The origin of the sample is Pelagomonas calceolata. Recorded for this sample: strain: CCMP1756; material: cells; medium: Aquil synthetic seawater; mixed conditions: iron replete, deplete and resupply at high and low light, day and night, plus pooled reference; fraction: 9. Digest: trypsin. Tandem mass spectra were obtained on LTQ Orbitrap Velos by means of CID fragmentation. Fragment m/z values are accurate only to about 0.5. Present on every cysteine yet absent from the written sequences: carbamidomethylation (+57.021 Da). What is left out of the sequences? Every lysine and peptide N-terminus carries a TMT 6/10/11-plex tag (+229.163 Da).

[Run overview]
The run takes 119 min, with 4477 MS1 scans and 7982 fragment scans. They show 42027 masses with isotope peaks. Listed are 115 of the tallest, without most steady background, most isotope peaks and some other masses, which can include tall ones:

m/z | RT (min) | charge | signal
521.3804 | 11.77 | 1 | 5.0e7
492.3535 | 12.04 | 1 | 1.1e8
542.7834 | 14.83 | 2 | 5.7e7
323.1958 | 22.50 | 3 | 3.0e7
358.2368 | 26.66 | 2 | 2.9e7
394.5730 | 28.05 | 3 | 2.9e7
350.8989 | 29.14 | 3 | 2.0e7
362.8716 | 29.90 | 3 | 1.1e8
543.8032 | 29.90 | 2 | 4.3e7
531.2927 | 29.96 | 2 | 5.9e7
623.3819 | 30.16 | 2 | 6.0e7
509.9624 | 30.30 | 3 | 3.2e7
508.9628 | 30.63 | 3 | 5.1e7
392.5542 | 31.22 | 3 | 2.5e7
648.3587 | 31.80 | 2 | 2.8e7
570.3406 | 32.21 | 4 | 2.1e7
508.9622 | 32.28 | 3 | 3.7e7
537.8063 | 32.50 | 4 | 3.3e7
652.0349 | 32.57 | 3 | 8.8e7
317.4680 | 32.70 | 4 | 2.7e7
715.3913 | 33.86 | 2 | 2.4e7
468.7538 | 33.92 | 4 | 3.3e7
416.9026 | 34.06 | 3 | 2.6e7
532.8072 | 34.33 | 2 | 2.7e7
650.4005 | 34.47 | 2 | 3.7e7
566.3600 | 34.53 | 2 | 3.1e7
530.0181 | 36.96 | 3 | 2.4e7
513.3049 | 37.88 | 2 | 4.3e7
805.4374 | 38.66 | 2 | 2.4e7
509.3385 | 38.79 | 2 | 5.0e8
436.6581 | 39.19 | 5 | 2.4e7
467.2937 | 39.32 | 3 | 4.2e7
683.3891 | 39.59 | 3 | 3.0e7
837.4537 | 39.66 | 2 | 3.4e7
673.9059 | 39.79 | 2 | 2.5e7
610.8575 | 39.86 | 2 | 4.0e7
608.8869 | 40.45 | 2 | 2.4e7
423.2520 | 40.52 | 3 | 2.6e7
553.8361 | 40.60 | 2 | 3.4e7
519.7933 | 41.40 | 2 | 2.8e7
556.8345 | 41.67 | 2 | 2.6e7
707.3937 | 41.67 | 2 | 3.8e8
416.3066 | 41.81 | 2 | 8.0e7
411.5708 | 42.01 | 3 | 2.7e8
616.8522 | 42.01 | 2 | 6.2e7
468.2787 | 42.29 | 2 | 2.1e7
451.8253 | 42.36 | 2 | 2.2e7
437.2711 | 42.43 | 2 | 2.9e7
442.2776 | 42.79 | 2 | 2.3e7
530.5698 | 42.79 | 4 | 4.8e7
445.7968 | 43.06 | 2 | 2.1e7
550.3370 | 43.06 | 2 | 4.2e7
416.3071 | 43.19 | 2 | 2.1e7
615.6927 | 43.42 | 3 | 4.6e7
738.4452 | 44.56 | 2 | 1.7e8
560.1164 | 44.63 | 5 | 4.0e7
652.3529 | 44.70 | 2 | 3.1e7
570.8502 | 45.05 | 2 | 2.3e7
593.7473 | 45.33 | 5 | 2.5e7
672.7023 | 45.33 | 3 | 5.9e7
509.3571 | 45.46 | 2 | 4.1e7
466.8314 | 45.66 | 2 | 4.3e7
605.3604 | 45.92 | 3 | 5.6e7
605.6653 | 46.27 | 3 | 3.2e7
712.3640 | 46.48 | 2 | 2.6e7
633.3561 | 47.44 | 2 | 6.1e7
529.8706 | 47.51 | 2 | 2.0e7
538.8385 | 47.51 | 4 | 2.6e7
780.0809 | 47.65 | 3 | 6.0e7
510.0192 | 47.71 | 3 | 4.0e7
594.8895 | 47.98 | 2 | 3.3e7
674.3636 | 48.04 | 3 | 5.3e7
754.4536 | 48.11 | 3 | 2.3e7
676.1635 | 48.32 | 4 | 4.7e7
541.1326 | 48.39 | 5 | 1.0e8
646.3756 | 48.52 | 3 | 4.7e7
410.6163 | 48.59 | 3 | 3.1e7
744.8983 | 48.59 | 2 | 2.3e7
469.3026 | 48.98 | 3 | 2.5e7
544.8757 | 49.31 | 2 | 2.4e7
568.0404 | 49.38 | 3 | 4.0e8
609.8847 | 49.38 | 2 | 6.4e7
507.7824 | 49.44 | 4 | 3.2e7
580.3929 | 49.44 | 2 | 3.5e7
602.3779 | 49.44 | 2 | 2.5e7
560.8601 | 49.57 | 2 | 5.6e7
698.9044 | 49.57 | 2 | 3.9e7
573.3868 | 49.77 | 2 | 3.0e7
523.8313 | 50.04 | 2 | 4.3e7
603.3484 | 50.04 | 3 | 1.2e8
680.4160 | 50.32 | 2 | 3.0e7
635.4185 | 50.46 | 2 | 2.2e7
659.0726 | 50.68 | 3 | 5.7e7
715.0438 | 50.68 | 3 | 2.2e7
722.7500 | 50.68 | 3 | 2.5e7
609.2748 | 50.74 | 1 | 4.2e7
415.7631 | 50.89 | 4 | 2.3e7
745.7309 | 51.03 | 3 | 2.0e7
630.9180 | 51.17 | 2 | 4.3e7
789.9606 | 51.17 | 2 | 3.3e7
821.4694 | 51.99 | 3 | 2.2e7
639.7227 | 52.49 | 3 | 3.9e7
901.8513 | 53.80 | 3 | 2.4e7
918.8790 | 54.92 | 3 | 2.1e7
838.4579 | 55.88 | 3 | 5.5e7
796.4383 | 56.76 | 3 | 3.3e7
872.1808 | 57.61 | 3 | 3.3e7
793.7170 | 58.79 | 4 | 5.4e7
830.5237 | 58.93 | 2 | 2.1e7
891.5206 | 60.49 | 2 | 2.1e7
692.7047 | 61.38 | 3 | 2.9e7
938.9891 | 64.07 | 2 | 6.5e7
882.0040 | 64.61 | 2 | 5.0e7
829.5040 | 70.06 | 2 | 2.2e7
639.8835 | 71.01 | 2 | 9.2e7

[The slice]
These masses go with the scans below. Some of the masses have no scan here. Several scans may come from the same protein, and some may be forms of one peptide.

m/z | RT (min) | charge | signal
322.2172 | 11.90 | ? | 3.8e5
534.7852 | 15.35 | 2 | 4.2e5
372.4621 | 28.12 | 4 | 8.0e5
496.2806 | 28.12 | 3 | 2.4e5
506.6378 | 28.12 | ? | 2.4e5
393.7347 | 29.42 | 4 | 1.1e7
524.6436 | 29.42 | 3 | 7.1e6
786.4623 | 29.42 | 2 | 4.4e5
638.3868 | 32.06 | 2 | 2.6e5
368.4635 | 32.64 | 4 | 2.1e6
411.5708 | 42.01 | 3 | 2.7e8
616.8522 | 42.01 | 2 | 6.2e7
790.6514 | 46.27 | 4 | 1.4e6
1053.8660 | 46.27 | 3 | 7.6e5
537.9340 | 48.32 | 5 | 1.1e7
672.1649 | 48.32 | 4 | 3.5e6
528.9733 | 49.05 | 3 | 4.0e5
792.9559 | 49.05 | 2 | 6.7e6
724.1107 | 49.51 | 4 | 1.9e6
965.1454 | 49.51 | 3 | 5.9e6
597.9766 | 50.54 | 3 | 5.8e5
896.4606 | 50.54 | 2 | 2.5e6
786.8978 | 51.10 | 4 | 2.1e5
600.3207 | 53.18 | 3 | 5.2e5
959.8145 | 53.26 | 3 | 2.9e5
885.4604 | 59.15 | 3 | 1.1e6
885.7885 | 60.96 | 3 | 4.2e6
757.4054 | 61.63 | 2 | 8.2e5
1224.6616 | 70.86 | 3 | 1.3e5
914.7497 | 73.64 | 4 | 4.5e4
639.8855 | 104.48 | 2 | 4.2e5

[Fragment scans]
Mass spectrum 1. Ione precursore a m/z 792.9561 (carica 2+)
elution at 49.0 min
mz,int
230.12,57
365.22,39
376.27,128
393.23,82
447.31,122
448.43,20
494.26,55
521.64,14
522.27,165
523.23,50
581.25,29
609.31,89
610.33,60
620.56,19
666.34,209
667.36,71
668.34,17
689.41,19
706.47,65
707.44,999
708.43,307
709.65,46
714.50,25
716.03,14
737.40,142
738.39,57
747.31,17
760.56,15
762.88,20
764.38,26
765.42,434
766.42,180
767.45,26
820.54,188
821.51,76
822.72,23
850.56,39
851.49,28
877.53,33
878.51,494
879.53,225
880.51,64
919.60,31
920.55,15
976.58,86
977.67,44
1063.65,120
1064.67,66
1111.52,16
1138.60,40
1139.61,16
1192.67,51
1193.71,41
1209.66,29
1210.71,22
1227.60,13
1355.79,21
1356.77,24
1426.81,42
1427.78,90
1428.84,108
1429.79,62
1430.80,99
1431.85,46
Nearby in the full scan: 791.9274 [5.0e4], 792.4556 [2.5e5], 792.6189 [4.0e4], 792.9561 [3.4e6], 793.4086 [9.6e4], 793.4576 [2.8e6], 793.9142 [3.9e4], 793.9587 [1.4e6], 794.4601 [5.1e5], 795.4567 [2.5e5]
Peak identities:
376.27	y1 +K
447.31	y2 +A
610.33	y3 +Y
707.44	y4 +P
820.54	y5 +I
919.60	y6 +V
976.58	y7 +G
1063.65	y8 +S
1192.67	y9 +E
393.23	b1 +Y
522.27	b2 +E
609.31	b3 +S
666.34	b4 +G
765.42	b5 +V
878.51	b6 +I
1138.60	b8 +PY
1209.66	b9 +A
689.41	y4-H2O
365.22	a1
494.26	a2
581.25	a3
737.40	a5
850.56	a6
448.43	y2 iso1
523.23	b2 iso1
667.36	b4 iso1
708.43	y4 iso1
766.42	b5 iso1
821.51	y5 iso1
879.53	b6 iso1
920.55	y6 iso1
977.67	y7 iso1
1064.67	y8 iso1
1139.61	b8 iso1
1193.71	y9 iso1
1210.71	b9 iso1
Match: YESGVIPYAK, probability 0.99
Protein: Ribulose bisphosphate carboxylase large chain (PCAL00307_LOCUS749, A0A7S3ZJL7)

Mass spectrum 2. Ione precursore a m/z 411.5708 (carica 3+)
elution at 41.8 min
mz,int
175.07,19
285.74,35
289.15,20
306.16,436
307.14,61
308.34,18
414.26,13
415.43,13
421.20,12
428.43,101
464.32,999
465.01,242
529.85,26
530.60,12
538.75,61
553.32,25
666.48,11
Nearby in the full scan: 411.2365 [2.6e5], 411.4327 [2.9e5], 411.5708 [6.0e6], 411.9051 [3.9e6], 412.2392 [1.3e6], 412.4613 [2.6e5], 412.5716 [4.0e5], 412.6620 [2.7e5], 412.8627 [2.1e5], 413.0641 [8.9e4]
Peak identities:
306.16	y2 +MR
414.26	b2 +AL
285.74	b3++ +R
464.32	b6++ +LED
529.85	b7++ +M
289.15	y2-NH3
553.32	b3-NH3
Match: ALRLEDMR, probability 0.99
Protein: Ribulose bisphosphate carboxylase large chain (PCAL00307_LOCUS749, A0A7S3ZJL7)

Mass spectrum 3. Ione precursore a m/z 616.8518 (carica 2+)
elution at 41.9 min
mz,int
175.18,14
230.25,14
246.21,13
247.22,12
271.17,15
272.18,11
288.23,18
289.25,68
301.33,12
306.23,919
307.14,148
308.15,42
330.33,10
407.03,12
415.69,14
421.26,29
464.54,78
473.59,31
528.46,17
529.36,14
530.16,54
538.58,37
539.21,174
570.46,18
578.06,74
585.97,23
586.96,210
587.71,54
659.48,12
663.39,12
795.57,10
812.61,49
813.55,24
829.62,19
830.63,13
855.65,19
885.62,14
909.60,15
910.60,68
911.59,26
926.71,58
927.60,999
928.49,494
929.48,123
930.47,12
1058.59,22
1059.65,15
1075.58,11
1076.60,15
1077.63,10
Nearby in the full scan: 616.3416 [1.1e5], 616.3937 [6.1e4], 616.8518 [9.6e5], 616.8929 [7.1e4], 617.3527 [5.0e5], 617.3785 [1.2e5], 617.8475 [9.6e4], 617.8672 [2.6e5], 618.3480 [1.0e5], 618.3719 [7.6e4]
Peak identities:
175.18	y1 +R
306.23	y2 +M
421.26	y3 +D
812.61	b5
927.60	b6 +D
1058.59	b7 +M
289.25	y2-NH3
910.60	b6-NH3
813.55	b5 iso1
911.59	b6-NH3 iso1
928.49	b6 iso1
1059.65	b7 iso1
Match: ALRLEDMR, probability 0.95
Protein: Ribulose bisphosphate carboxylase large chain (PCAL00307_LOCUS749, A0A7S3ZJL7)

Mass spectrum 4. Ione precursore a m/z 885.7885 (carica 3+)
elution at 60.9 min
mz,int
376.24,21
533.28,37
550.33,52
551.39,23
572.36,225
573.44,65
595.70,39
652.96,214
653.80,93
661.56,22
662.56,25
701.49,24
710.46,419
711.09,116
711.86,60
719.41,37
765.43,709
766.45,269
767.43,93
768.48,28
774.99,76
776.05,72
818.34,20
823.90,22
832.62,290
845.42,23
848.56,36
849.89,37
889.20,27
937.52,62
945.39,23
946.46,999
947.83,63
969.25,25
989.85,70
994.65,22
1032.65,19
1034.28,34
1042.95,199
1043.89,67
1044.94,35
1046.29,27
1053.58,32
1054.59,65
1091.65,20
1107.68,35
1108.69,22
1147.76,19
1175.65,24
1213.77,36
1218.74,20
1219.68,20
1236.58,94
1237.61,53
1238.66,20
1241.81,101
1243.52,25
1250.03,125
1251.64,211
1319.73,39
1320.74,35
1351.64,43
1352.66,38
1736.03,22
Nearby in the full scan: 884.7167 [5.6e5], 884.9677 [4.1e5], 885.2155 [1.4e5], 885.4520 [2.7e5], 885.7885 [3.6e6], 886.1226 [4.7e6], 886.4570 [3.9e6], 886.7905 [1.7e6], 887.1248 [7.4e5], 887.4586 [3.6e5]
Peak identities:
550.33	y4
765.43	y6 +SQ
1107.68	y9 +NIN[+0.9840]
1236.58	y10 +E
1351.64	y11 +D
969.25	y14++ +LKD
1042.95	y15++ +F
572.36	b4
719.41	b5 +F
652.96	b8++ +LKD
710.46	b9++ +D
774.99	b10++ +E
946.46	b13++ +NIN[+0.9840]
989.85	b14++ +S
1053.58	b15++ +Q
1175.65	b17++ +PF
533.28	y4-NH3
551.39	y4 iso1
573.44	b4 iso1
766.45	y6 iso1
1108.69	y9 iso1
1237.61	y10 iso1
1352.66	y11 iso1
Match: GGLDFLKDDENIN[+0.9840]SQPFMR, probability 0.75; GGLDFLKDDEN[+0.9840]INSQPFMR, probability 0.15
The peaks do not settle the modification site.
Protein: Ribulose bisphosphate carboxylase large chain (PCAL00307_LOCUS749, A0A7S3ZJL7)

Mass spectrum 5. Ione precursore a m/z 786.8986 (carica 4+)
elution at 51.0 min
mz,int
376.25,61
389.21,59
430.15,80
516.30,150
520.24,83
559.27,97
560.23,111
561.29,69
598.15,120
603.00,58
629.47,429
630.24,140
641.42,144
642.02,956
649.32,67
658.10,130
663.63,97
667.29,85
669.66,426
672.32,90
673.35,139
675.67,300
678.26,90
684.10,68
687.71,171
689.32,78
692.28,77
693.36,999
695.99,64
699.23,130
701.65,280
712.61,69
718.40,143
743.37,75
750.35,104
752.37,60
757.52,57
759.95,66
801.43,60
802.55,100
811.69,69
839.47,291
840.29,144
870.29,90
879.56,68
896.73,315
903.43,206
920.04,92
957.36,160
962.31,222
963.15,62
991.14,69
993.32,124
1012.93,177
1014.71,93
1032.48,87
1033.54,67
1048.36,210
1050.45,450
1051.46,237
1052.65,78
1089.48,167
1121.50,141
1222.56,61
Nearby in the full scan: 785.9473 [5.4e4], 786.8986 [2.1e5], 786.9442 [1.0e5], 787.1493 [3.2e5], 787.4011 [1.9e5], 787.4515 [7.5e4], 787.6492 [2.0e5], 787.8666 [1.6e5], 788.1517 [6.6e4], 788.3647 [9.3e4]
Peak identities:
389.21	y3 +ITR
520.24	y4 +M
649.32	y5 +E
879.56	y7 +N[+0.9840]D
993.32	y8 +N
1050.45	y9 +G
1121.50	y10 +A
1222.56	y11 +T
672.32	b6
801.43	b7 +E
629.47	b9++ +VK
658.10	b10++ +G
701.65	b11++ +S
839.47	b13++ +YL
896.73	b14++ +N
962.31	b15++ +M
1012.93	b16++ +T
1048.36	b17++ +A
1032.48	y9-H2O
1033.54	y9-H2O iso1
1051.46	y9 iso1
Match: AAAATGEVKGSYLNMTAGNN[+0.9840]DEMITR, probability 0.65; AAAATGEVKGSYLNMTAGN[+0.9840]NDEMITR, probability 0.30
The peaks do not settle the modification site.
Protein: Ribulose bisphosphate carboxylase large chain (PCAL00307_LOCUS749, A0A7S3ZJL7)

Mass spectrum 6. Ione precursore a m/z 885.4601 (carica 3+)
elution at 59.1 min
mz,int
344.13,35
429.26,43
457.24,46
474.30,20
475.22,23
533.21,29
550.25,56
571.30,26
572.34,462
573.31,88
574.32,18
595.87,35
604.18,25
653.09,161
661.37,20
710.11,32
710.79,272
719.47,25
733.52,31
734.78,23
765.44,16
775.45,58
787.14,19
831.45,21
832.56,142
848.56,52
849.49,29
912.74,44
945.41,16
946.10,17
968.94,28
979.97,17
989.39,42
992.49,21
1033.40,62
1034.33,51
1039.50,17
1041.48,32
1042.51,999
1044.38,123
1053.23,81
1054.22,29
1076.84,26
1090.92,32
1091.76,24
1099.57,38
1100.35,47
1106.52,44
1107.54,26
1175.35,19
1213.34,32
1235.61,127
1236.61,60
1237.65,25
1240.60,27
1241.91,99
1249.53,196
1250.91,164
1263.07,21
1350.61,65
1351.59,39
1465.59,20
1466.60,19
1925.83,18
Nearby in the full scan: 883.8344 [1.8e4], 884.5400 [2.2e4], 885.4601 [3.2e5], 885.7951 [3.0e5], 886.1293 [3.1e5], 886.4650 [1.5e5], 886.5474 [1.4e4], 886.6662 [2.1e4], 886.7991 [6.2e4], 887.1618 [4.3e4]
Peak identities:
550.25	y4
765.44	y6 +SQ
992.49	y8 +IN
1106.52	y9 +N
1235.61	y10 +E
1350.61	y11 +D
1465.59	y12 +D
968.94	y14++ +LK
1042.51	y15++ +F
1099.57	y16++ +D
344.13	b2 +GG
457.24	b3 +L
572.34	b4 +D
719.47	b5 +F
832.56	b6 +L
653.09	b8++ +KD
710.79	b9++ +D
1053.23	b15++
1240.60	b18++ +PFM
533.21	y4-NH3
661.37	y5-NH3
429.26	a3
1044.38	b15-H2O++ or b15-NH3++
573.31	b4 iso1
1107.54	y9 iso1
1236.61	y10 iso1
1351.59	y11 iso1
1466.60	y12 iso1
Match: GGLDFLKDDENINSQPFMR, probability 0.99
Protein: Ribulose bisphosphate carboxylase large chain (PCAL00307_LOCUS749, A0A7S3ZJL7)

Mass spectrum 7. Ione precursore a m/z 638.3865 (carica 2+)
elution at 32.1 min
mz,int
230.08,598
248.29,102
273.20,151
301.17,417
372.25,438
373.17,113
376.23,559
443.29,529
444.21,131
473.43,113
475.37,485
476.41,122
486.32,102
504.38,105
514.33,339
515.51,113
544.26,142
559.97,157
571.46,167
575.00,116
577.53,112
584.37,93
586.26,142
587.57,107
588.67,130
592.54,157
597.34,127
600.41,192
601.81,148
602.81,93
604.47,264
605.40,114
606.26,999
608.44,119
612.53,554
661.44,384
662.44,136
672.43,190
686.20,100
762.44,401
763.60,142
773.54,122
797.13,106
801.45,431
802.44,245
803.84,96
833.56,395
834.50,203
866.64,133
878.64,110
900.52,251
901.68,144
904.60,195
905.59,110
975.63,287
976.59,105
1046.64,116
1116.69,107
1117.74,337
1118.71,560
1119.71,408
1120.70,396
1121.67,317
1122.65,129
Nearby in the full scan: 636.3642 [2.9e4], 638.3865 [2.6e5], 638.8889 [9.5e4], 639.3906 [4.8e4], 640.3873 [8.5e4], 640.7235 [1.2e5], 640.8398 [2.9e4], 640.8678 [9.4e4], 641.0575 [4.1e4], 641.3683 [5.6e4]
Peak identities:
376.23	y1 +K
475.37	y2 +V
604.47	y3 +E
661.44	y4 +G
762.44	y5 +T
833.56	y6 +A
904.60	y7 +A
975.63	y8 +A
301.17	b1 +A
372.25	b2 +A
443.29	b3 +A
514.33	b4 +A
672.43	b6 +TG
801.45	b7 +E
900.52	b8 +V
597.34	b5-H2O
273.20	a1
486.32	a4
373.17	b2 iso1
444.21	b3 iso1
476.41	y2 iso1
515.51	b4 iso1
605.40	y3 iso1
662.44	y4 iso1
763.60	y5 iso1
802.44	b7 iso1
834.50	y6 iso1
901.68	b8 iso1
905.59	y7 iso1
976.59	y8 iso1
Match: AAAATGEVK, probability 0.99
Protein: Ribulose bisphosphate carboxylase large chain (PCAL00307_LOCUS749, A0A7S3ZJL7)

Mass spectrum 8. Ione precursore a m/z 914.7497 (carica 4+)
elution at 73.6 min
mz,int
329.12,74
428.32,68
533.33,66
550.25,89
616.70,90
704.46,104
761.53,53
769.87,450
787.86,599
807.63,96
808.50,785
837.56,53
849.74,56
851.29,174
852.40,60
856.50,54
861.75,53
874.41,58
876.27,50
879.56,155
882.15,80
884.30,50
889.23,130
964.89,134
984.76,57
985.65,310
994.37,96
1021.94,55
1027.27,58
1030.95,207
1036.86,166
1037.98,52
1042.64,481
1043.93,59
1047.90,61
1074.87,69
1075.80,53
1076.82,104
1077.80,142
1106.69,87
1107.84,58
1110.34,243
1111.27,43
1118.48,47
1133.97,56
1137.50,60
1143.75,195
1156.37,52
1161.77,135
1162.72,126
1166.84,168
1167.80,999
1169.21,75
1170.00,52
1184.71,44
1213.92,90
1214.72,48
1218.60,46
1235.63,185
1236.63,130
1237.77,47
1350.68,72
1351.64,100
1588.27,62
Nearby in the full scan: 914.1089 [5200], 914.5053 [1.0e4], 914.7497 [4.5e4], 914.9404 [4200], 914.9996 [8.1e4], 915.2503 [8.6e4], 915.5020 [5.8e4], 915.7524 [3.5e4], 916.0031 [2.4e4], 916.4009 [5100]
Relative to scan 6, this peptide measures about 1001.61 Da heavier. The peaks in common include scan 6's y4, y9, y10 and y11.
Peak identities:
550.25	y4
879.56	y7 +NSQ
1106.69	y9 +NI
1235.63	y10 +E
1350.68	y11 +D
1156.37	y17++
1184.71	y18++ +G
1110.34	y25+++
329.12	b1 +V
428.32	b2 +V
704.46	b4 +FE
761.53	b5 +G
874.41	b6 +L
616.70	b7++ +K
787.86	b11++
769.87	b15+++
851.29	b17+++ +DE
889.23	b18+++ +N
964.89	b20+++ +IN
1161.77	b25+++
533.33	y4-NH3
1218.60	y10-NH3
856.50	b6-H2O
1107.84	y9 iso1
1236.63	y10 iso1
Match: VVFEGLKGGLDFLKDDENINSQPFMR, probability 0.99
Protein: Ribulose bisphosphate carboxylase large chain (PCAL00307_LOCUS749, A0A7S3ZJL7)

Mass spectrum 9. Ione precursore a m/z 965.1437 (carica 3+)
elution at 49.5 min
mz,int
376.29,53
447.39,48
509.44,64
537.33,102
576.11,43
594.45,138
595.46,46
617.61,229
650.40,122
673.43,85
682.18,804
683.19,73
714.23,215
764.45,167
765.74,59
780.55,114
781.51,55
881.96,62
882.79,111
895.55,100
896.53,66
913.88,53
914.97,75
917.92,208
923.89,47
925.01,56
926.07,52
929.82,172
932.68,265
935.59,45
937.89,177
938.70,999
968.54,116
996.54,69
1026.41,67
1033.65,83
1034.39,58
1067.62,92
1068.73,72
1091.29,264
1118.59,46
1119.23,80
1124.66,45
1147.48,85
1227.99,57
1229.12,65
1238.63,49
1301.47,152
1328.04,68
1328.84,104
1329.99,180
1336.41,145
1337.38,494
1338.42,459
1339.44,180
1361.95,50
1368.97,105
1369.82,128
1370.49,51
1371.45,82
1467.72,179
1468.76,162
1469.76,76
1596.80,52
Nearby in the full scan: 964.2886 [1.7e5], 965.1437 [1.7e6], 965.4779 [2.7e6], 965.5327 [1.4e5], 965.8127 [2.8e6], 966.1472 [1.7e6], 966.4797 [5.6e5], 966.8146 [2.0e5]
Peak identities:
376.29	y1 +K
447.39	y2 +A
594.45	y3 +F
780.55	y5 +GE
576.11	y8++ +ITR
714.23	y10++ +EM[+15.9949]
913.88	y14++
537.33	b3 +GSY
650.40	b4 +L
764.45	b5 +N
895.55	b6 +M
996.54	b7 +T
1067.62	b8 +A
1124.66	b9 +G
1238.63	b10 +N
1467.72	b12 +ND
1596.80	b13 +E
509.44	a3
968.54	a7
595.46	y3 iso1
781.51	y5 iso1
896.53	b6 iso1
1068.73	b8 iso1
1468.76	b12 iso1
Match: GSYLNMTAGNNDEM[+15.9949]ITRGEFAK, probability 0.90
Protein: Ribulose bisphosphate carboxylase large chain (PCAL00307_LOCUS749, A0A7S3ZJL7)

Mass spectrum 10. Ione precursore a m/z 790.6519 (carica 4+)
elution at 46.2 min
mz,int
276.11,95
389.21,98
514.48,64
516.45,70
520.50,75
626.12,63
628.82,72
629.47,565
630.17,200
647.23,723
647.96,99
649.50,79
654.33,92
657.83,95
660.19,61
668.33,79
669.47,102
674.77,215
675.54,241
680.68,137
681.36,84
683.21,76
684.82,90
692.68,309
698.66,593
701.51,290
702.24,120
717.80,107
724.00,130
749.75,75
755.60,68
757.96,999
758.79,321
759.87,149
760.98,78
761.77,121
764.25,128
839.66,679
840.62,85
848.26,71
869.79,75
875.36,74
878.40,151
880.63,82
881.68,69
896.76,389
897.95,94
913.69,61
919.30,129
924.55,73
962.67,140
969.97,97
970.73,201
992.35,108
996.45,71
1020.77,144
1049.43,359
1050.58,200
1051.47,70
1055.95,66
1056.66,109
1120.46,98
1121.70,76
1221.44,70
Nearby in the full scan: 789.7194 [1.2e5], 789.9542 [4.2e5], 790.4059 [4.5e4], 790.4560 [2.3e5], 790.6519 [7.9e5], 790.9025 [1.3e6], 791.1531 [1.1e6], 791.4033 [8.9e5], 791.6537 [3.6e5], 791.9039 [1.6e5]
Peak identities:
276.11	y2 +TR
389.21	y3 +I
649.50	y5 +EM
764.25	y6 +D
878.40	y7 +N
992.35	y8 +N
1049.43	y9 +G
1120.46	y10 +A
1221.44	y11 +T
684.82	y12++ +M[+15.9949]
514.48	b4
629.47	b9++
657.83	b10++ +G
701.51	b11++ +S
839.66	b13++ +YL
896.76	b14++ +N
969.97	b15++ +M[+15.9949]
1020.77	b16++ +T
1055.95	b17++ +A
654.33	b6-H2O
1050.58	y9 iso1
Match: AAAATGEVKGSYLNM[+15.9949]TAGNNDEMITR, probability 0.99
Protein: Ribulose bisphosphate carboxylase large chain (PCAL00307_LOCUS749, A0A7S3ZJL7)

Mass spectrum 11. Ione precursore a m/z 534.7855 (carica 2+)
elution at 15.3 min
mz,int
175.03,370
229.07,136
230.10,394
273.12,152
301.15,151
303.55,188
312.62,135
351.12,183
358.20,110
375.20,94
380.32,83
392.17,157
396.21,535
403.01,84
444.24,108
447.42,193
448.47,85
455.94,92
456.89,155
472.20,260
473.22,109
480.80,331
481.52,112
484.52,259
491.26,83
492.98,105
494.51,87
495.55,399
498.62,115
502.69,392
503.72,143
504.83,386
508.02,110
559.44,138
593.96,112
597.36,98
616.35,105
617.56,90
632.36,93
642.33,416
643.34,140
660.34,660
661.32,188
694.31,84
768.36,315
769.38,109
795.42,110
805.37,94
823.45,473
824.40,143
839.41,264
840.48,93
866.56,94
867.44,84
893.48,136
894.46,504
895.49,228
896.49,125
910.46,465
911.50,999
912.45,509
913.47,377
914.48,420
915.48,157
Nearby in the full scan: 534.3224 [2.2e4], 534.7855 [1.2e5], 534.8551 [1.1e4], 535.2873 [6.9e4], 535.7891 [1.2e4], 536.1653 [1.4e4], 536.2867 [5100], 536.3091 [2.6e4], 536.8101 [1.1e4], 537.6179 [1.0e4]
Peak identities:
175.03	y1 +R
597.36	y5
768.36	y7 +GN
301.15	b1 +A
358.20	b2 +G
472.20	b3 +N
559.44	b4 +S
660.34	b5 +T
823.45	b6 +Y
894.46	b7 +A
392.17	y3-NH3
694.31	y6-NH3
642.33	b5-H2O
805.37	b6-H2O
273.12	a1
444.24	a3
632.36	a5
795.42	a6
473.22	b3 iso1
661.32	b5 iso1
769.38	y7 iso1
824.40	b6 iso1
895.49	b7 iso1
Match: AGNSTYAR, probability 0.99
Protein: Ribulose bisphosphate carboxylase large chain (PCAL00307_LOCUS749, A0A7S3ZJL7)

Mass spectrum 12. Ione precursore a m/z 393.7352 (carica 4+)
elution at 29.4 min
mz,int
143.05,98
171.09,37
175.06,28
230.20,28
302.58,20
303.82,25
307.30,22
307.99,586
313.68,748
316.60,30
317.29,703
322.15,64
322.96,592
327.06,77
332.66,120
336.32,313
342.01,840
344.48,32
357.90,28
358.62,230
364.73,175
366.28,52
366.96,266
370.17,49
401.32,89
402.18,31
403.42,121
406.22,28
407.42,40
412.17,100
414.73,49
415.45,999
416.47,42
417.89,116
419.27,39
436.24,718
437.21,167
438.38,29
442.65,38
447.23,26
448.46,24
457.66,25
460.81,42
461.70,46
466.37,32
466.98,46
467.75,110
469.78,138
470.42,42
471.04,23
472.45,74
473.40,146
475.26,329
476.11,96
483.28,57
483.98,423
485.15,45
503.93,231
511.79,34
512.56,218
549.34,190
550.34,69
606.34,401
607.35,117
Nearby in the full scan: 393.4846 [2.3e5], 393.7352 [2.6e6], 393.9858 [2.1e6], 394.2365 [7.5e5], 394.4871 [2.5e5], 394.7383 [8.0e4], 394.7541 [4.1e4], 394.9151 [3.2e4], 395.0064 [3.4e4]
Peak identities:
175.06	y1 +R
322.15	y2 +F
436.24	y3 +N
549.34	y4 +I
606.34	y5 +G
415.45	b3++ +QKN
483.98	b4++ +H
322.96	b4+++
512.56	b5++ +G
342.01	b5+++
417.89	b7+++ +IN
437.21	y3 iso1
550.34	y4 iso1
607.35	y5 iso1
Match: QKNHGINFR, probability 0.99
Protein: Ribulose bisphosphate carboxylase large chain (PCAL00307_LOCUS749, A0A7S3ZJL7)

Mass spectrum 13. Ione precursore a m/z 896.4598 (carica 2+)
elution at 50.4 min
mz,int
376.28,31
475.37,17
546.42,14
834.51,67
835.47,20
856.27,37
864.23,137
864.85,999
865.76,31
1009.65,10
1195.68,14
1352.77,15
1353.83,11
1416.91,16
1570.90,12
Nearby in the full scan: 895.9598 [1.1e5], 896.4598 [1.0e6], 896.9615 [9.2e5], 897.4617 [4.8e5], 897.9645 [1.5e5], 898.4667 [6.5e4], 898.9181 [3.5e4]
Peak identities:
376.28	y1 +K
475.37	y2 +V
546.42	y3 +A
1195.68	y8
Match: M[+15.9949]GYWDANYAVK, probability 0.90
Protein: Ribulose bisphosphate carboxylase large chain (PCAL00307_LOCUS749, A0A7S3ZJL7)

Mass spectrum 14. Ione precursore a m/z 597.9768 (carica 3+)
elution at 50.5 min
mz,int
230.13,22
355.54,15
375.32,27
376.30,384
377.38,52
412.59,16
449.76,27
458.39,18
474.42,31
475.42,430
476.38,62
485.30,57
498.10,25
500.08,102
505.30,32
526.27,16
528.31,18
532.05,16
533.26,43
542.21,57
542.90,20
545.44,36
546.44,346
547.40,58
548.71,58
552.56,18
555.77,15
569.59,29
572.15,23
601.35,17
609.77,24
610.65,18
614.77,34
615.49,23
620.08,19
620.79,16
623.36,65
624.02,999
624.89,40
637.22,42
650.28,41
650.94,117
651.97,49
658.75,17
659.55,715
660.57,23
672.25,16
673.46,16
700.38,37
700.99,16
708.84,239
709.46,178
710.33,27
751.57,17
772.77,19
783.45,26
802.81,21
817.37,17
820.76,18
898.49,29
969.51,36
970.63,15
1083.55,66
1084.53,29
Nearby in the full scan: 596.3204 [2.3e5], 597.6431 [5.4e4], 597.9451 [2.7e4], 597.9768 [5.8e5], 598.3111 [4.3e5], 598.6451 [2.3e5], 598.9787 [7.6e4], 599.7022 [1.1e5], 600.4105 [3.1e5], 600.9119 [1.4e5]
Same neutral mass as scan 13, in a different charge state and at about the same time. Shared peaks include scan 13's y1, y2 and y3.
Peak identities:
376.30	y1 +K
475.42	y2 +V
546.44	y3 +A
709.46	y4 +Y
505.30	y7++ +DAN
783.45	b4
898.49	b5 +D
449.76	b5++
969.51	b6 +A
485.30	b6++
1083.55	b7 +N
624.02	b8++ +Y
659.55	b9++ +A
533.26	b7-H2O++
708.84	b10++ or y10++
547.40	y3 iso1
710.33	y4 iso1
970.63	b6 iso1
1084.53	b7 iso1
Match: M[+15.9949]GYWDANYAVK, probability 0.95
Protein: Ribulose bisphosphate carboxylase large chain (PCAL00307_LOCUS749, A0A7S3ZJL7)

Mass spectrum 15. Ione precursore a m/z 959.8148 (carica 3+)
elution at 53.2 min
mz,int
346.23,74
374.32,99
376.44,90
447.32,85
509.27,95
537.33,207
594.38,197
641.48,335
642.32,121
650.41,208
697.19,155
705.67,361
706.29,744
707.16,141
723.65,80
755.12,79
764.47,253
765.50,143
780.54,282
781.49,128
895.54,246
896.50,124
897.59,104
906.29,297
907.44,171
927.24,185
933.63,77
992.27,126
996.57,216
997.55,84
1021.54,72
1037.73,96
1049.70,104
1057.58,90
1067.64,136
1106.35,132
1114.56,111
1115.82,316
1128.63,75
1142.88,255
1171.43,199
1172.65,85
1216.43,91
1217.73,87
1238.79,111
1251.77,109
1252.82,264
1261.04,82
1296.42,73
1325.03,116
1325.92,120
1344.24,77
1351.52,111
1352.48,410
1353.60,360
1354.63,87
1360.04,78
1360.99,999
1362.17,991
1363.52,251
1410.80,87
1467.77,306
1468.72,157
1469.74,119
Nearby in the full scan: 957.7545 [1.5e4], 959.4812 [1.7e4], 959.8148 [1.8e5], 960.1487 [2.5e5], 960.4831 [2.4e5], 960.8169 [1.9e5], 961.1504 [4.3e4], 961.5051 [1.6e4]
Relative to scan 9, the neutral mass is about 15.99 Da lighter. The peaks in common include scan 9's b7, b8, b10, b12, y1, y2, y3 and y5. Moved by the same mass, divided by the ion's charge: scan 9's y14++ to 906.29.
Peak identities:
376.44	y1 +K
447.32	y2 +A
594.38	y3 +F
723.65	y4 +E
780.54	y5 +G
1037.73	y7 +TR
641.48	y9++ +MI
1410.80	y10 +E
906.29	y14++
992.27	y16++ +TA
1057.58	y17++ +M
705.67	y17+++
1114.56	y18++ +N
1171.43	y19++ +L
1252.82	y20++ +Y
1296.42	y21++ +S
374.32	b2 +GS
537.33	b3 +Y
650.41	b4 +L
764.47	b5 +N
895.54	b6 +M
996.57	b7 +T
1067.64	b8 +A
1238.79	b10 +GN
1467.77	b12 +ND
1049.70	b17++
1142.88	b19++ +GE
1216.43	b20++ +F
1251.77	b21++ +A
346.23	a2
509.27	a3 or y11+++
765.50	b5 iso1
781.49	y5 iso1
896.50	b6 iso1
997.55	b7 iso1
1468.72	b12 iso1
Match: GSYLNMTAGNNDEMITRGEFAK, probability 0.99
Protein: Ribulose bisphosphate carboxylase large chain (PCAL00307_LOCUS749, A0A7S3ZJL7)

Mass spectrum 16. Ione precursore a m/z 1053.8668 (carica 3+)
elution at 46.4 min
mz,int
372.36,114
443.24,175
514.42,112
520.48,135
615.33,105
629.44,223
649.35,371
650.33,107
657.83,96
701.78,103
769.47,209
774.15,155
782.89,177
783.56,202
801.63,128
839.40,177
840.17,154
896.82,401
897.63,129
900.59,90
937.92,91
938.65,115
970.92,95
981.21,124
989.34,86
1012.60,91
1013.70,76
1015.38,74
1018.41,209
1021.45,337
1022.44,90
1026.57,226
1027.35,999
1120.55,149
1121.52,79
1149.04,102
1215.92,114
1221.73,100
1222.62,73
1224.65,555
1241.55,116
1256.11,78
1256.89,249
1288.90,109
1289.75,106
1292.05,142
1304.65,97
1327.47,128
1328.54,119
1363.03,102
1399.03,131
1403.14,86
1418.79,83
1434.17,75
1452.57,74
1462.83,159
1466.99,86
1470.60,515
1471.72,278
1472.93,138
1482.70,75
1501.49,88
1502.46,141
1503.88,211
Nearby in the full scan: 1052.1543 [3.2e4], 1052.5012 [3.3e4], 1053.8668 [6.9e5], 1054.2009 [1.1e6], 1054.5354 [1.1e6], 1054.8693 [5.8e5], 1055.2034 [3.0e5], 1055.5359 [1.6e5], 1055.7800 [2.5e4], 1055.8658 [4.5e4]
The same neutral mass as scan 10, in a different charge state and at about the same time. Shared peaks include that scan's b9++, b10++, b11++, b13++, b14++, y5, y10 and y11.
Peak identities:
520.48	y4
649.35	y5 +E
1120.55	y10
1221.73	y11 +T
1482.70	y13 +NM[+15.9949]
372.36	b2 +AA
443.24	b3 +A
514.42	b4 +A
615.33	b5 +T
801.63	b7 +GE
900.59	b8 +V
629.44	b9++ +K
657.83	b10++ +G
701.78	b11++ +S
782.89	b12++ +Y
839.40	b13++ +L
896.82	b14++ +N
1256.11	b21++
650.33	y5 iso1
1121.52	y10 iso1
1222.62	y11 iso1
Match: AAAATGEVKGSYLNM[+15.9949]TAGNNDEMITR, probability 0.99
Protein: Ribulose bisphosphate carboxylase large chain (PCAL00307_LOCUS749, A0A7S3ZJL7)

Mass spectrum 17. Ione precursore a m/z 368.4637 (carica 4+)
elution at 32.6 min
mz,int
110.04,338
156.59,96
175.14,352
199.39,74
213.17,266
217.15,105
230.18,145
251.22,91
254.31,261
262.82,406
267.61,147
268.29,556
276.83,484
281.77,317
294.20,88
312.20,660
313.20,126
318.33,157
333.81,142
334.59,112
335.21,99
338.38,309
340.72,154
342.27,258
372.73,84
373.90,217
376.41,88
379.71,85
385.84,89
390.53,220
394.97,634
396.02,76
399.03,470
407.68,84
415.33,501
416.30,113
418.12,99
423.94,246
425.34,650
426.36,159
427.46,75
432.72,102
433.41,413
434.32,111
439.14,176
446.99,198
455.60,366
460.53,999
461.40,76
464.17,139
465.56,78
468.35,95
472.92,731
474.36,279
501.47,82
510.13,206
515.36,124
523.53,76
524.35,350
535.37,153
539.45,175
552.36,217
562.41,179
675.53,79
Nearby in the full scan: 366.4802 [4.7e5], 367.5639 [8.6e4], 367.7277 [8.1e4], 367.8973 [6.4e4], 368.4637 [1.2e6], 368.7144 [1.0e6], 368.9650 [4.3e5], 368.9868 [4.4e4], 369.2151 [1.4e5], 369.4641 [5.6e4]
Peak identities:
175.14	y1 +R
312.20	y2 +H
156.59	y2++
425.34	y3 +L
213.17	y3++
562.41	y4 +H
281.77	y4++
675.53	y5 +L
338.38	y5++
394.97	y6++ +I
460.53	y7++ +M
415.33	b2 +AN
552.36	b3 +H
276.83	b3++
342.27	b4++ +M
399.03	b5++ +I
455.60	b6++ +L
294.20	y2-H2O
535.37	b3-NH3
110.04	Imm-H
416.30	b2 iso1
426.36	y3 iso1
Match: ANHMILHLHR, probability 0.99
Protein: Ribulose bisphosphate carboxylase large chain (PCAL00307_LOCUS749, A0A7S3ZJL7)

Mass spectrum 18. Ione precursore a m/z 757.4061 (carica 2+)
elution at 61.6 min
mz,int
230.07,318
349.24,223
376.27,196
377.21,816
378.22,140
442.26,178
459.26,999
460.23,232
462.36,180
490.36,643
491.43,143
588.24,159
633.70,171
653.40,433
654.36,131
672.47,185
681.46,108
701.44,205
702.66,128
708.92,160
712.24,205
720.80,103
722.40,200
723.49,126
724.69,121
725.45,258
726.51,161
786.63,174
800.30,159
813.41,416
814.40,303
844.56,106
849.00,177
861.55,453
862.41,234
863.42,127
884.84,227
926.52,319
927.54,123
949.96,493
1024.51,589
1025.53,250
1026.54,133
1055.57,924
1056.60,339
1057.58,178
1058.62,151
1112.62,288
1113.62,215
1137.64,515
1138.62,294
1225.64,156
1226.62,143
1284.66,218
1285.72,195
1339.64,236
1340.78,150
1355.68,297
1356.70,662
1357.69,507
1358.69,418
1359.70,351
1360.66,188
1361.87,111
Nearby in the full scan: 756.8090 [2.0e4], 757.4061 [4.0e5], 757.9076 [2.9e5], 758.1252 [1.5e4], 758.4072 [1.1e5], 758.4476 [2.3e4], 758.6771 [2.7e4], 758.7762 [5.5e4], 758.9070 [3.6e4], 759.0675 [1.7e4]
Peak identities:
459.26	y4
588.24	y5 +E
701.44	y6 +I
861.55	y7 +C
1024.51	y8 +Y
1137.64	y9 +L
377.21	b1 +F
490.36	b2 +L
653.40	b3 +Y
813.41	b4 +C
926.52	b5 +I
1055.57	b6 +E
1112.62	b7 +G
1225.64	b8 +I
1339.64	b9 +N
442.26	y4-NH3
349.24	a1
462.36	a2
378.22	b1 iso1
460.23	y4 iso1
491.43	b2 iso1
654.36	b3 iso1
862.41	y7 iso1
927.54	b5 iso1
1025.53	y8 iso1
1056.60	b6 iso1
1113.62	b7 iso1
1138.62	y9 iso1
1226.62	b8 iso1
1340.78	b9 iso1
Match: FLYCIEGINR, probability 0.99
Protein: Ribulose bisphosphate carboxylase large chain (PCAL00307_LOCUS749, A0A7S3ZJL7)

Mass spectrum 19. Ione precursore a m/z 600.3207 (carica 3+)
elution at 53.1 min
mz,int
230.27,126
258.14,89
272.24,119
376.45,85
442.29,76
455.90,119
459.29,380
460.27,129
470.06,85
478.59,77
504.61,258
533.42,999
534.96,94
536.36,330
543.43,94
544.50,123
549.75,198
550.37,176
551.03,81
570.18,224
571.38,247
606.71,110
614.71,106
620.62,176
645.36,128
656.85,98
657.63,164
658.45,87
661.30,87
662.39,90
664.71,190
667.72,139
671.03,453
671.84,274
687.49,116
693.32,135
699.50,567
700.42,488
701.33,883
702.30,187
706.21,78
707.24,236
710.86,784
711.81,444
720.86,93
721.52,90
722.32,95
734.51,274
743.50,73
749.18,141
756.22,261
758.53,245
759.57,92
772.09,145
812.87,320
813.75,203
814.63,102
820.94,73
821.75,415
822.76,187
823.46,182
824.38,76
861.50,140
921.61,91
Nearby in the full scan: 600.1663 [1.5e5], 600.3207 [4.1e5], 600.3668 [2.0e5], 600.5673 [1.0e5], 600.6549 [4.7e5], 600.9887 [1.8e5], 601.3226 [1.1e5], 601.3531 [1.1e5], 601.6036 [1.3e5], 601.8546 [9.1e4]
Compared with scan 18, the neutral mass is about 285.14 Da heavier. Shared peaks include scan 18's y4, y6 and y7. Shifted by that mass: scan 18's b1 to 662.39 (b3 here).
Peak identities:
459.29	y4
230.27	y4++
701.33	y6 +IE
861.50	y7 +C
720.86	y11++
258.14	b2++ +ER
662.39	b3 +F
470.06	b5++ +LY
549.75	b6++ +C
671.03	b8++ +IE
699.50	b9++ +G
756.22	b10++ +I
812.87	b11++ +N
442.29	y4-NH3
645.36	b3-NH3
460.27	y4 iso1
702.30	y6 iso1
Match: ERFLYCIEGINR, probability 0.99
Protein: Ribulose bisphosphate carboxylase large chain (PCAL00307_LOCUS749, A0A7S3ZJL7)

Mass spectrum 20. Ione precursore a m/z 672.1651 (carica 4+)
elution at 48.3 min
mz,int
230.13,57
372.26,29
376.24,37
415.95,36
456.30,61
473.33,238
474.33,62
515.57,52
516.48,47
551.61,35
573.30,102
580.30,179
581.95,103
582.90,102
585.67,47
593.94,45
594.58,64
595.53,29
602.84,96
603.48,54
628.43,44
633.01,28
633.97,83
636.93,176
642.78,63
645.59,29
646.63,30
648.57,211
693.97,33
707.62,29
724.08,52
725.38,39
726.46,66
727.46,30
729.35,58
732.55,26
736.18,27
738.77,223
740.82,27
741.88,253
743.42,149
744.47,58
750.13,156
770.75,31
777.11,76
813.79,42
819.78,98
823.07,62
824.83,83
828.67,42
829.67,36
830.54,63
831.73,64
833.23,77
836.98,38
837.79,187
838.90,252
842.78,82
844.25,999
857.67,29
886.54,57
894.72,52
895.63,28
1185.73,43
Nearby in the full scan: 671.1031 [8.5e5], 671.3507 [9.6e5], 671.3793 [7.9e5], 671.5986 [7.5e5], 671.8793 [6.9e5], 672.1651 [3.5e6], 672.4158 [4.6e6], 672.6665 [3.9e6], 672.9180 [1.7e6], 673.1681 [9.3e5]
Peak identities:
376.24	y1 +K
473.33	y2 +P
830.54	y3 +K
741.88	y10++
819.78	y11++ +R
648.57	y14+++ +TFG
628.43	b3 +ERL
743.42	b4 +D
844.25	b5 +T
602.84	b8++ +FGR
828.67	b13++
738.77	b16+++ +TVK
725.38	b4-H2O
726.46	b4-NH3
580.30	y7++ or b14-H2O+++
474.33	y2 iso1
727.46	b4-NH3 iso1
744.47	b4 iso1
Match: ERLDTFGRPLLGATVKPK, probability 0.99
Protein: Ribulose bisphosphate carboxylase large chain (PCAL00307_LOCUS749, A0A7S3ZJL7)

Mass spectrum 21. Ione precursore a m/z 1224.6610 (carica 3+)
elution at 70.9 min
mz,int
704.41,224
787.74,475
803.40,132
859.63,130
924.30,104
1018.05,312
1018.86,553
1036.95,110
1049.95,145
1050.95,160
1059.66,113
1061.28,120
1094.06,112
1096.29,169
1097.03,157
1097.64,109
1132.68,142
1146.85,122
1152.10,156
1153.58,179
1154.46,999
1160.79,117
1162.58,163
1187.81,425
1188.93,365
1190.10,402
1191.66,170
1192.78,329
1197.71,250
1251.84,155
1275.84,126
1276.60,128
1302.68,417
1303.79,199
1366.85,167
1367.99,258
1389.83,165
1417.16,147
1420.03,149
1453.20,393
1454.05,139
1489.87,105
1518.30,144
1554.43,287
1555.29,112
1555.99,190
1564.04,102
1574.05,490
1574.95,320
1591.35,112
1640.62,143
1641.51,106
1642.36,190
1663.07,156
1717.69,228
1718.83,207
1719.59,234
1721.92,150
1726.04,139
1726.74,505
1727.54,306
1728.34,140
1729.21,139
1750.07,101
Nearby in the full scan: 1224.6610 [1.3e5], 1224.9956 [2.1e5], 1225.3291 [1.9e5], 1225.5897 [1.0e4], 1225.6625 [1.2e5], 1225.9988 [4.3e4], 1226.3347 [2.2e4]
Compared with scan 8, the neutral mass is about 15.99 Da heavier. The peaks in common include that scan's b4 and b11++. Moved by the same mass, divided by the ion's charge: that scan's y11 to 1366.85, y18++ to 1192.78.
Peak identities:
1366.85	y11
1049.95	y15++
1192.78	y18++ +GLD
704.41	b4
1574.05	b11
787.74	b11++
1096.29	b14++ +FLK
1153.58	b15++ +D
1275.84	b17++ +DE
1489.87	b21++
1555.99	b11-H2O
1574.95	b11 iso1
Match: VVFEGLKGGLDFLKDDENINSQPFM[+15.9949]R, probability 0.90
Protein: Ribulose bisphosphate carboxylase large chain (PCAL00307_LOCUS749, A0A7S3ZJL7)

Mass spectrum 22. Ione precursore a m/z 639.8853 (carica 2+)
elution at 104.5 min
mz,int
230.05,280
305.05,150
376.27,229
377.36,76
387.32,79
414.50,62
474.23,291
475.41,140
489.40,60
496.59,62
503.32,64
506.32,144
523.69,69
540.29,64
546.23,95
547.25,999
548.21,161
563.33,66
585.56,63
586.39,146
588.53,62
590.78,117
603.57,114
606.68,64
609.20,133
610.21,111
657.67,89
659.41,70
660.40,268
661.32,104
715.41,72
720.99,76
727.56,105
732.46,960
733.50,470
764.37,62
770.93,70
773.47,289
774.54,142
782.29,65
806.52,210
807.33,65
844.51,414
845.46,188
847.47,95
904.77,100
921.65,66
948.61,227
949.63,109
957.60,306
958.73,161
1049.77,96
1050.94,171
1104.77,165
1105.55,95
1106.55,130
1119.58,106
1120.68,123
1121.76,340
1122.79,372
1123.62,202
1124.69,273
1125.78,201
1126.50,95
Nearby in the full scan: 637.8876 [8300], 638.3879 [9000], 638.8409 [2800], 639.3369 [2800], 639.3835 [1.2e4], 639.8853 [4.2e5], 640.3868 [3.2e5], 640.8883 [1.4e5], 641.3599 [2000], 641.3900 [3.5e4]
Peak identities:
506.32	y4
732.46	y6 +LL
847.47	y7 +D
948.61	y8 +T
547.25	b3 +TTD
660.40	b4 +L
773.47	b5 +L
844.51	b6 +A
957.60	b7 +L
1104.77	b8 +F
489.40	y4-NH3
715.41	y6-NH3
548.21	b3 iso1
661.32	b4 iso1
733.50	y6 iso1
774.54	b5 iso1
845.46	b6 iso1
949.63	y8 iso1
958.73	b7 iso1
Match: TTDLLALFR, probability 0.99
Protein: Ribulose bisphosphate carboxylase large chain (PCAL00307_LOCUS749, A0A7S3ZJL7)

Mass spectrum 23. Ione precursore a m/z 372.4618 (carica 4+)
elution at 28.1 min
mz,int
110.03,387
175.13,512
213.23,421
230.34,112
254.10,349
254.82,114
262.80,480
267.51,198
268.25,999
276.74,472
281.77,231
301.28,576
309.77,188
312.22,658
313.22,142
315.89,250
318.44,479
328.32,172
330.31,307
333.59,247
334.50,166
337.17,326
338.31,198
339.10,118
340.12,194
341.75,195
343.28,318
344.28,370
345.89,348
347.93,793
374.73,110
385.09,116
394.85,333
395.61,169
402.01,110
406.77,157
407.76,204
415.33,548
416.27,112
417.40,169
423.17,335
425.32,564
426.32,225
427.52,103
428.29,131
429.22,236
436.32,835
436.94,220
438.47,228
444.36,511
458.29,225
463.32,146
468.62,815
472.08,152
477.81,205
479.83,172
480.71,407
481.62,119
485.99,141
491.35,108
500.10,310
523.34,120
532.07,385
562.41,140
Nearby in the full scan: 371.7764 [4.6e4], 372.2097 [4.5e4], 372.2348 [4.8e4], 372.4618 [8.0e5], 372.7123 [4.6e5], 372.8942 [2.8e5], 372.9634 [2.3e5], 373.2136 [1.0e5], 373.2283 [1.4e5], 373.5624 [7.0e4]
Relative to scan 17, the neutral mass is about 15.99 Da heavier. Recurring here: that scan's b2, b3++, y1, y2, y3, y4 and y6++. Shifted by that mass, divided by the ion's charge: scan 17's b5++ to 406.77, b6++ to 463.32, y7++ to 468.62.
Peak identities:
175.13	y1 +R
312.22	y2 +H
425.32	y3 +L
562.41	y4 +H
394.85	y6++ +IL
468.62	y7++ +M[+15.9949]
301.28	b1 +A
415.33	b2 +N
276.74	b3++ +H
406.77	b5++ +M[+15.9949]I
463.32	b6++ +L
532.07	b7++ +H
110.03	Imm-H
416.27	b2 iso1
426.32	y3 iso1
Match: ANHM[+15.9949]ILHLHR, probability 0.99
Protein: Ribulose bisphosphate carboxylase large chain (PCAL00307_LOCUS749, A0A7S3ZJL7)

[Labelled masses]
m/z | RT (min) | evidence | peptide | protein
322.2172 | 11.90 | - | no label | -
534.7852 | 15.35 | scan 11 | AGNSTYAR | Ribulose bisphosphate carboxylase large chain (A0A7S3ZJL7)
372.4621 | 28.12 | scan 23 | ANHM[+15.9949]ILHLHR | Ribulose bisphosphate carboxylase large chain (A0A7S3ZJL7)
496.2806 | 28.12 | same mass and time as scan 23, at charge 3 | ANHM[+15.9949]ILHLHR | Ribulose bisphosphate carboxylase large chain (A0A7S3ZJL7)
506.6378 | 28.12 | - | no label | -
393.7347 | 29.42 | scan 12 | QKNHGINFR | Ribulose bisphosphate carboxylase large chain (A0A7S3ZJL7)
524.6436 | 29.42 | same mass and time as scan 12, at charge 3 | QKNHGINFR | Ribulose bisphosphate carboxylase large chain (A0A7S3ZJL7)
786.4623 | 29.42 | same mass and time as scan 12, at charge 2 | QKNHGINFR | Ribulose bisphosphate carboxylase large chain (A0A7S3ZJL7)
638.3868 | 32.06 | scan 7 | AAAATGEVK | Ribulose bisphosphate carboxylase large chain (A0A7S3ZJL7)
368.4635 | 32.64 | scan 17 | ANHMILHLHR | Ribulose bisphosphate carboxylase large chain (A0A7S3ZJL7)
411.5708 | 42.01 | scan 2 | ALRLEDMR | Ribulose bisphosphate carboxylase large chain (A0A7S3ZJL7)
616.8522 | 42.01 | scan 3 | ALRLEDMR | Ribulose bisphosphate carboxylase large chain (A0A7S3ZJL7)
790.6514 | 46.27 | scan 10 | AAAATGEVKGSYLNM[+15.9949]TAGNNDEMITR | Ribulose bisphosphate carboxylase large chain (A0A7S3ZJL7)
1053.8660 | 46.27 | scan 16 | AAAATGEVKGSYLNM[+15.9949]TAGNNDEMITR | Ribulose bisphosphate carboxylase large chain (A0A7S3ZJL7)
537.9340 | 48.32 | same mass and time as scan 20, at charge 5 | ERLDTFGRPLLGATVKPK | Ribulose bisphosphate carboxylase large chain (A0A7S3ZJL7)
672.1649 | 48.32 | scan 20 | ERLDTFGRPLLGATVKPK | Ribulose bisphosphate carboxylase large chain (A0A7S3ZJL7)
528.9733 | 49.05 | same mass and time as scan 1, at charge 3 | YESGVIPYAK | Ribulose bisphosphate carboxylase large chain (A0A7S3ZJL7)
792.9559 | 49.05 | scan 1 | YESGVIPYAK | Ribulose bisphosphate carboxylase large chain (A0A7S3ZJL7)
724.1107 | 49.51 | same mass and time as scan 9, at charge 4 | GSYLNMTAGNNDEM[+15.9949]ITRGEFAK | Ribulose bisphosphate carboxylase large chain (A0A7S3ZJL7)
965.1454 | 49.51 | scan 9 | GSYLNMTAGNNDEM[+15.9949]ITRGEFAK | Ribulose bisphosphate carboxylase large chain (A0A7S3ZJL7)
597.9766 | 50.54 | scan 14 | M[+15.9949]GYWDANYAVK | Ribulose bisphosphate carboxylase large chain (A0A7S3ZJL7)
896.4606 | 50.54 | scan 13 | M[+15.9949]GYWDANYAVK | Ribulose bisphosphate carboxylase large chain (A0A7S3ZJL7)
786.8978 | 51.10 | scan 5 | AAAATGEVKGSYLNMTAGNN[+0.9840]DEMITR (site uncertain) | Ribulose bisphosphate carboxylase large chain (A0A7S3ZJL7)
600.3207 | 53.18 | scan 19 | ERFLYCIEGINR | Ribulose bisphosphate carboxylase large chain (A0A7S3ZJL7)
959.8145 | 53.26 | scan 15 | GSYLNMTAGNNDEMITRGEFAK | Ribulose bisphosphate carboxylase large chain (A0A7S3ZJL7)
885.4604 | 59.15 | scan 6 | GGLDFLKDDENINSQPFMR | Ribulose bisphosphate carboxylase large chain (A0A7S3ZJL7)
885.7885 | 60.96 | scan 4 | GGLDFLKDDENIN[+0.9840]SQPFMR (site uncertain) | Ribulose bisphosphate carboxylase large chain (A0A7S3ZJL7)
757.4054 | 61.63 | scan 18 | FLYCIEGINR | Ribulose bisphosphate carboxylase large chain (A0A7S3ZJL7)
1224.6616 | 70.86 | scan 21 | VVFEGLKGGLDFLKDDENINSQPFM[+15.9949]R | Ribulose bisphosphate carboxylase large chain (A0A7S3ZJL7)
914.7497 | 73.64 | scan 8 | VVFEGLKGGLDFLKDDENINSQPFMR | Ribulose bisphosphate carboxylase large chain (A0A7S3ZJL7)
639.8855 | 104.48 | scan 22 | TTDLLALFR | Ribulose bisphosphate carboxylase large chain (A0A7S3ZJL7)

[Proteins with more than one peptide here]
- Scans 1, 2, 3, 4, 5, 6, 7, 8, 9, 10, 11, 12, 13, 14, 15, 16, 17, 18, 19, 20, 21, 22 and 23: 15 peptides of Ribulose bisphosphate carboxylase large chain (PCAL00307_LOCUS749, A0A7S3ZJL7). These scans cover residues 16-45, 136-143, 164-181, 192-217, 220-262 and 289-315 of its 488 residues.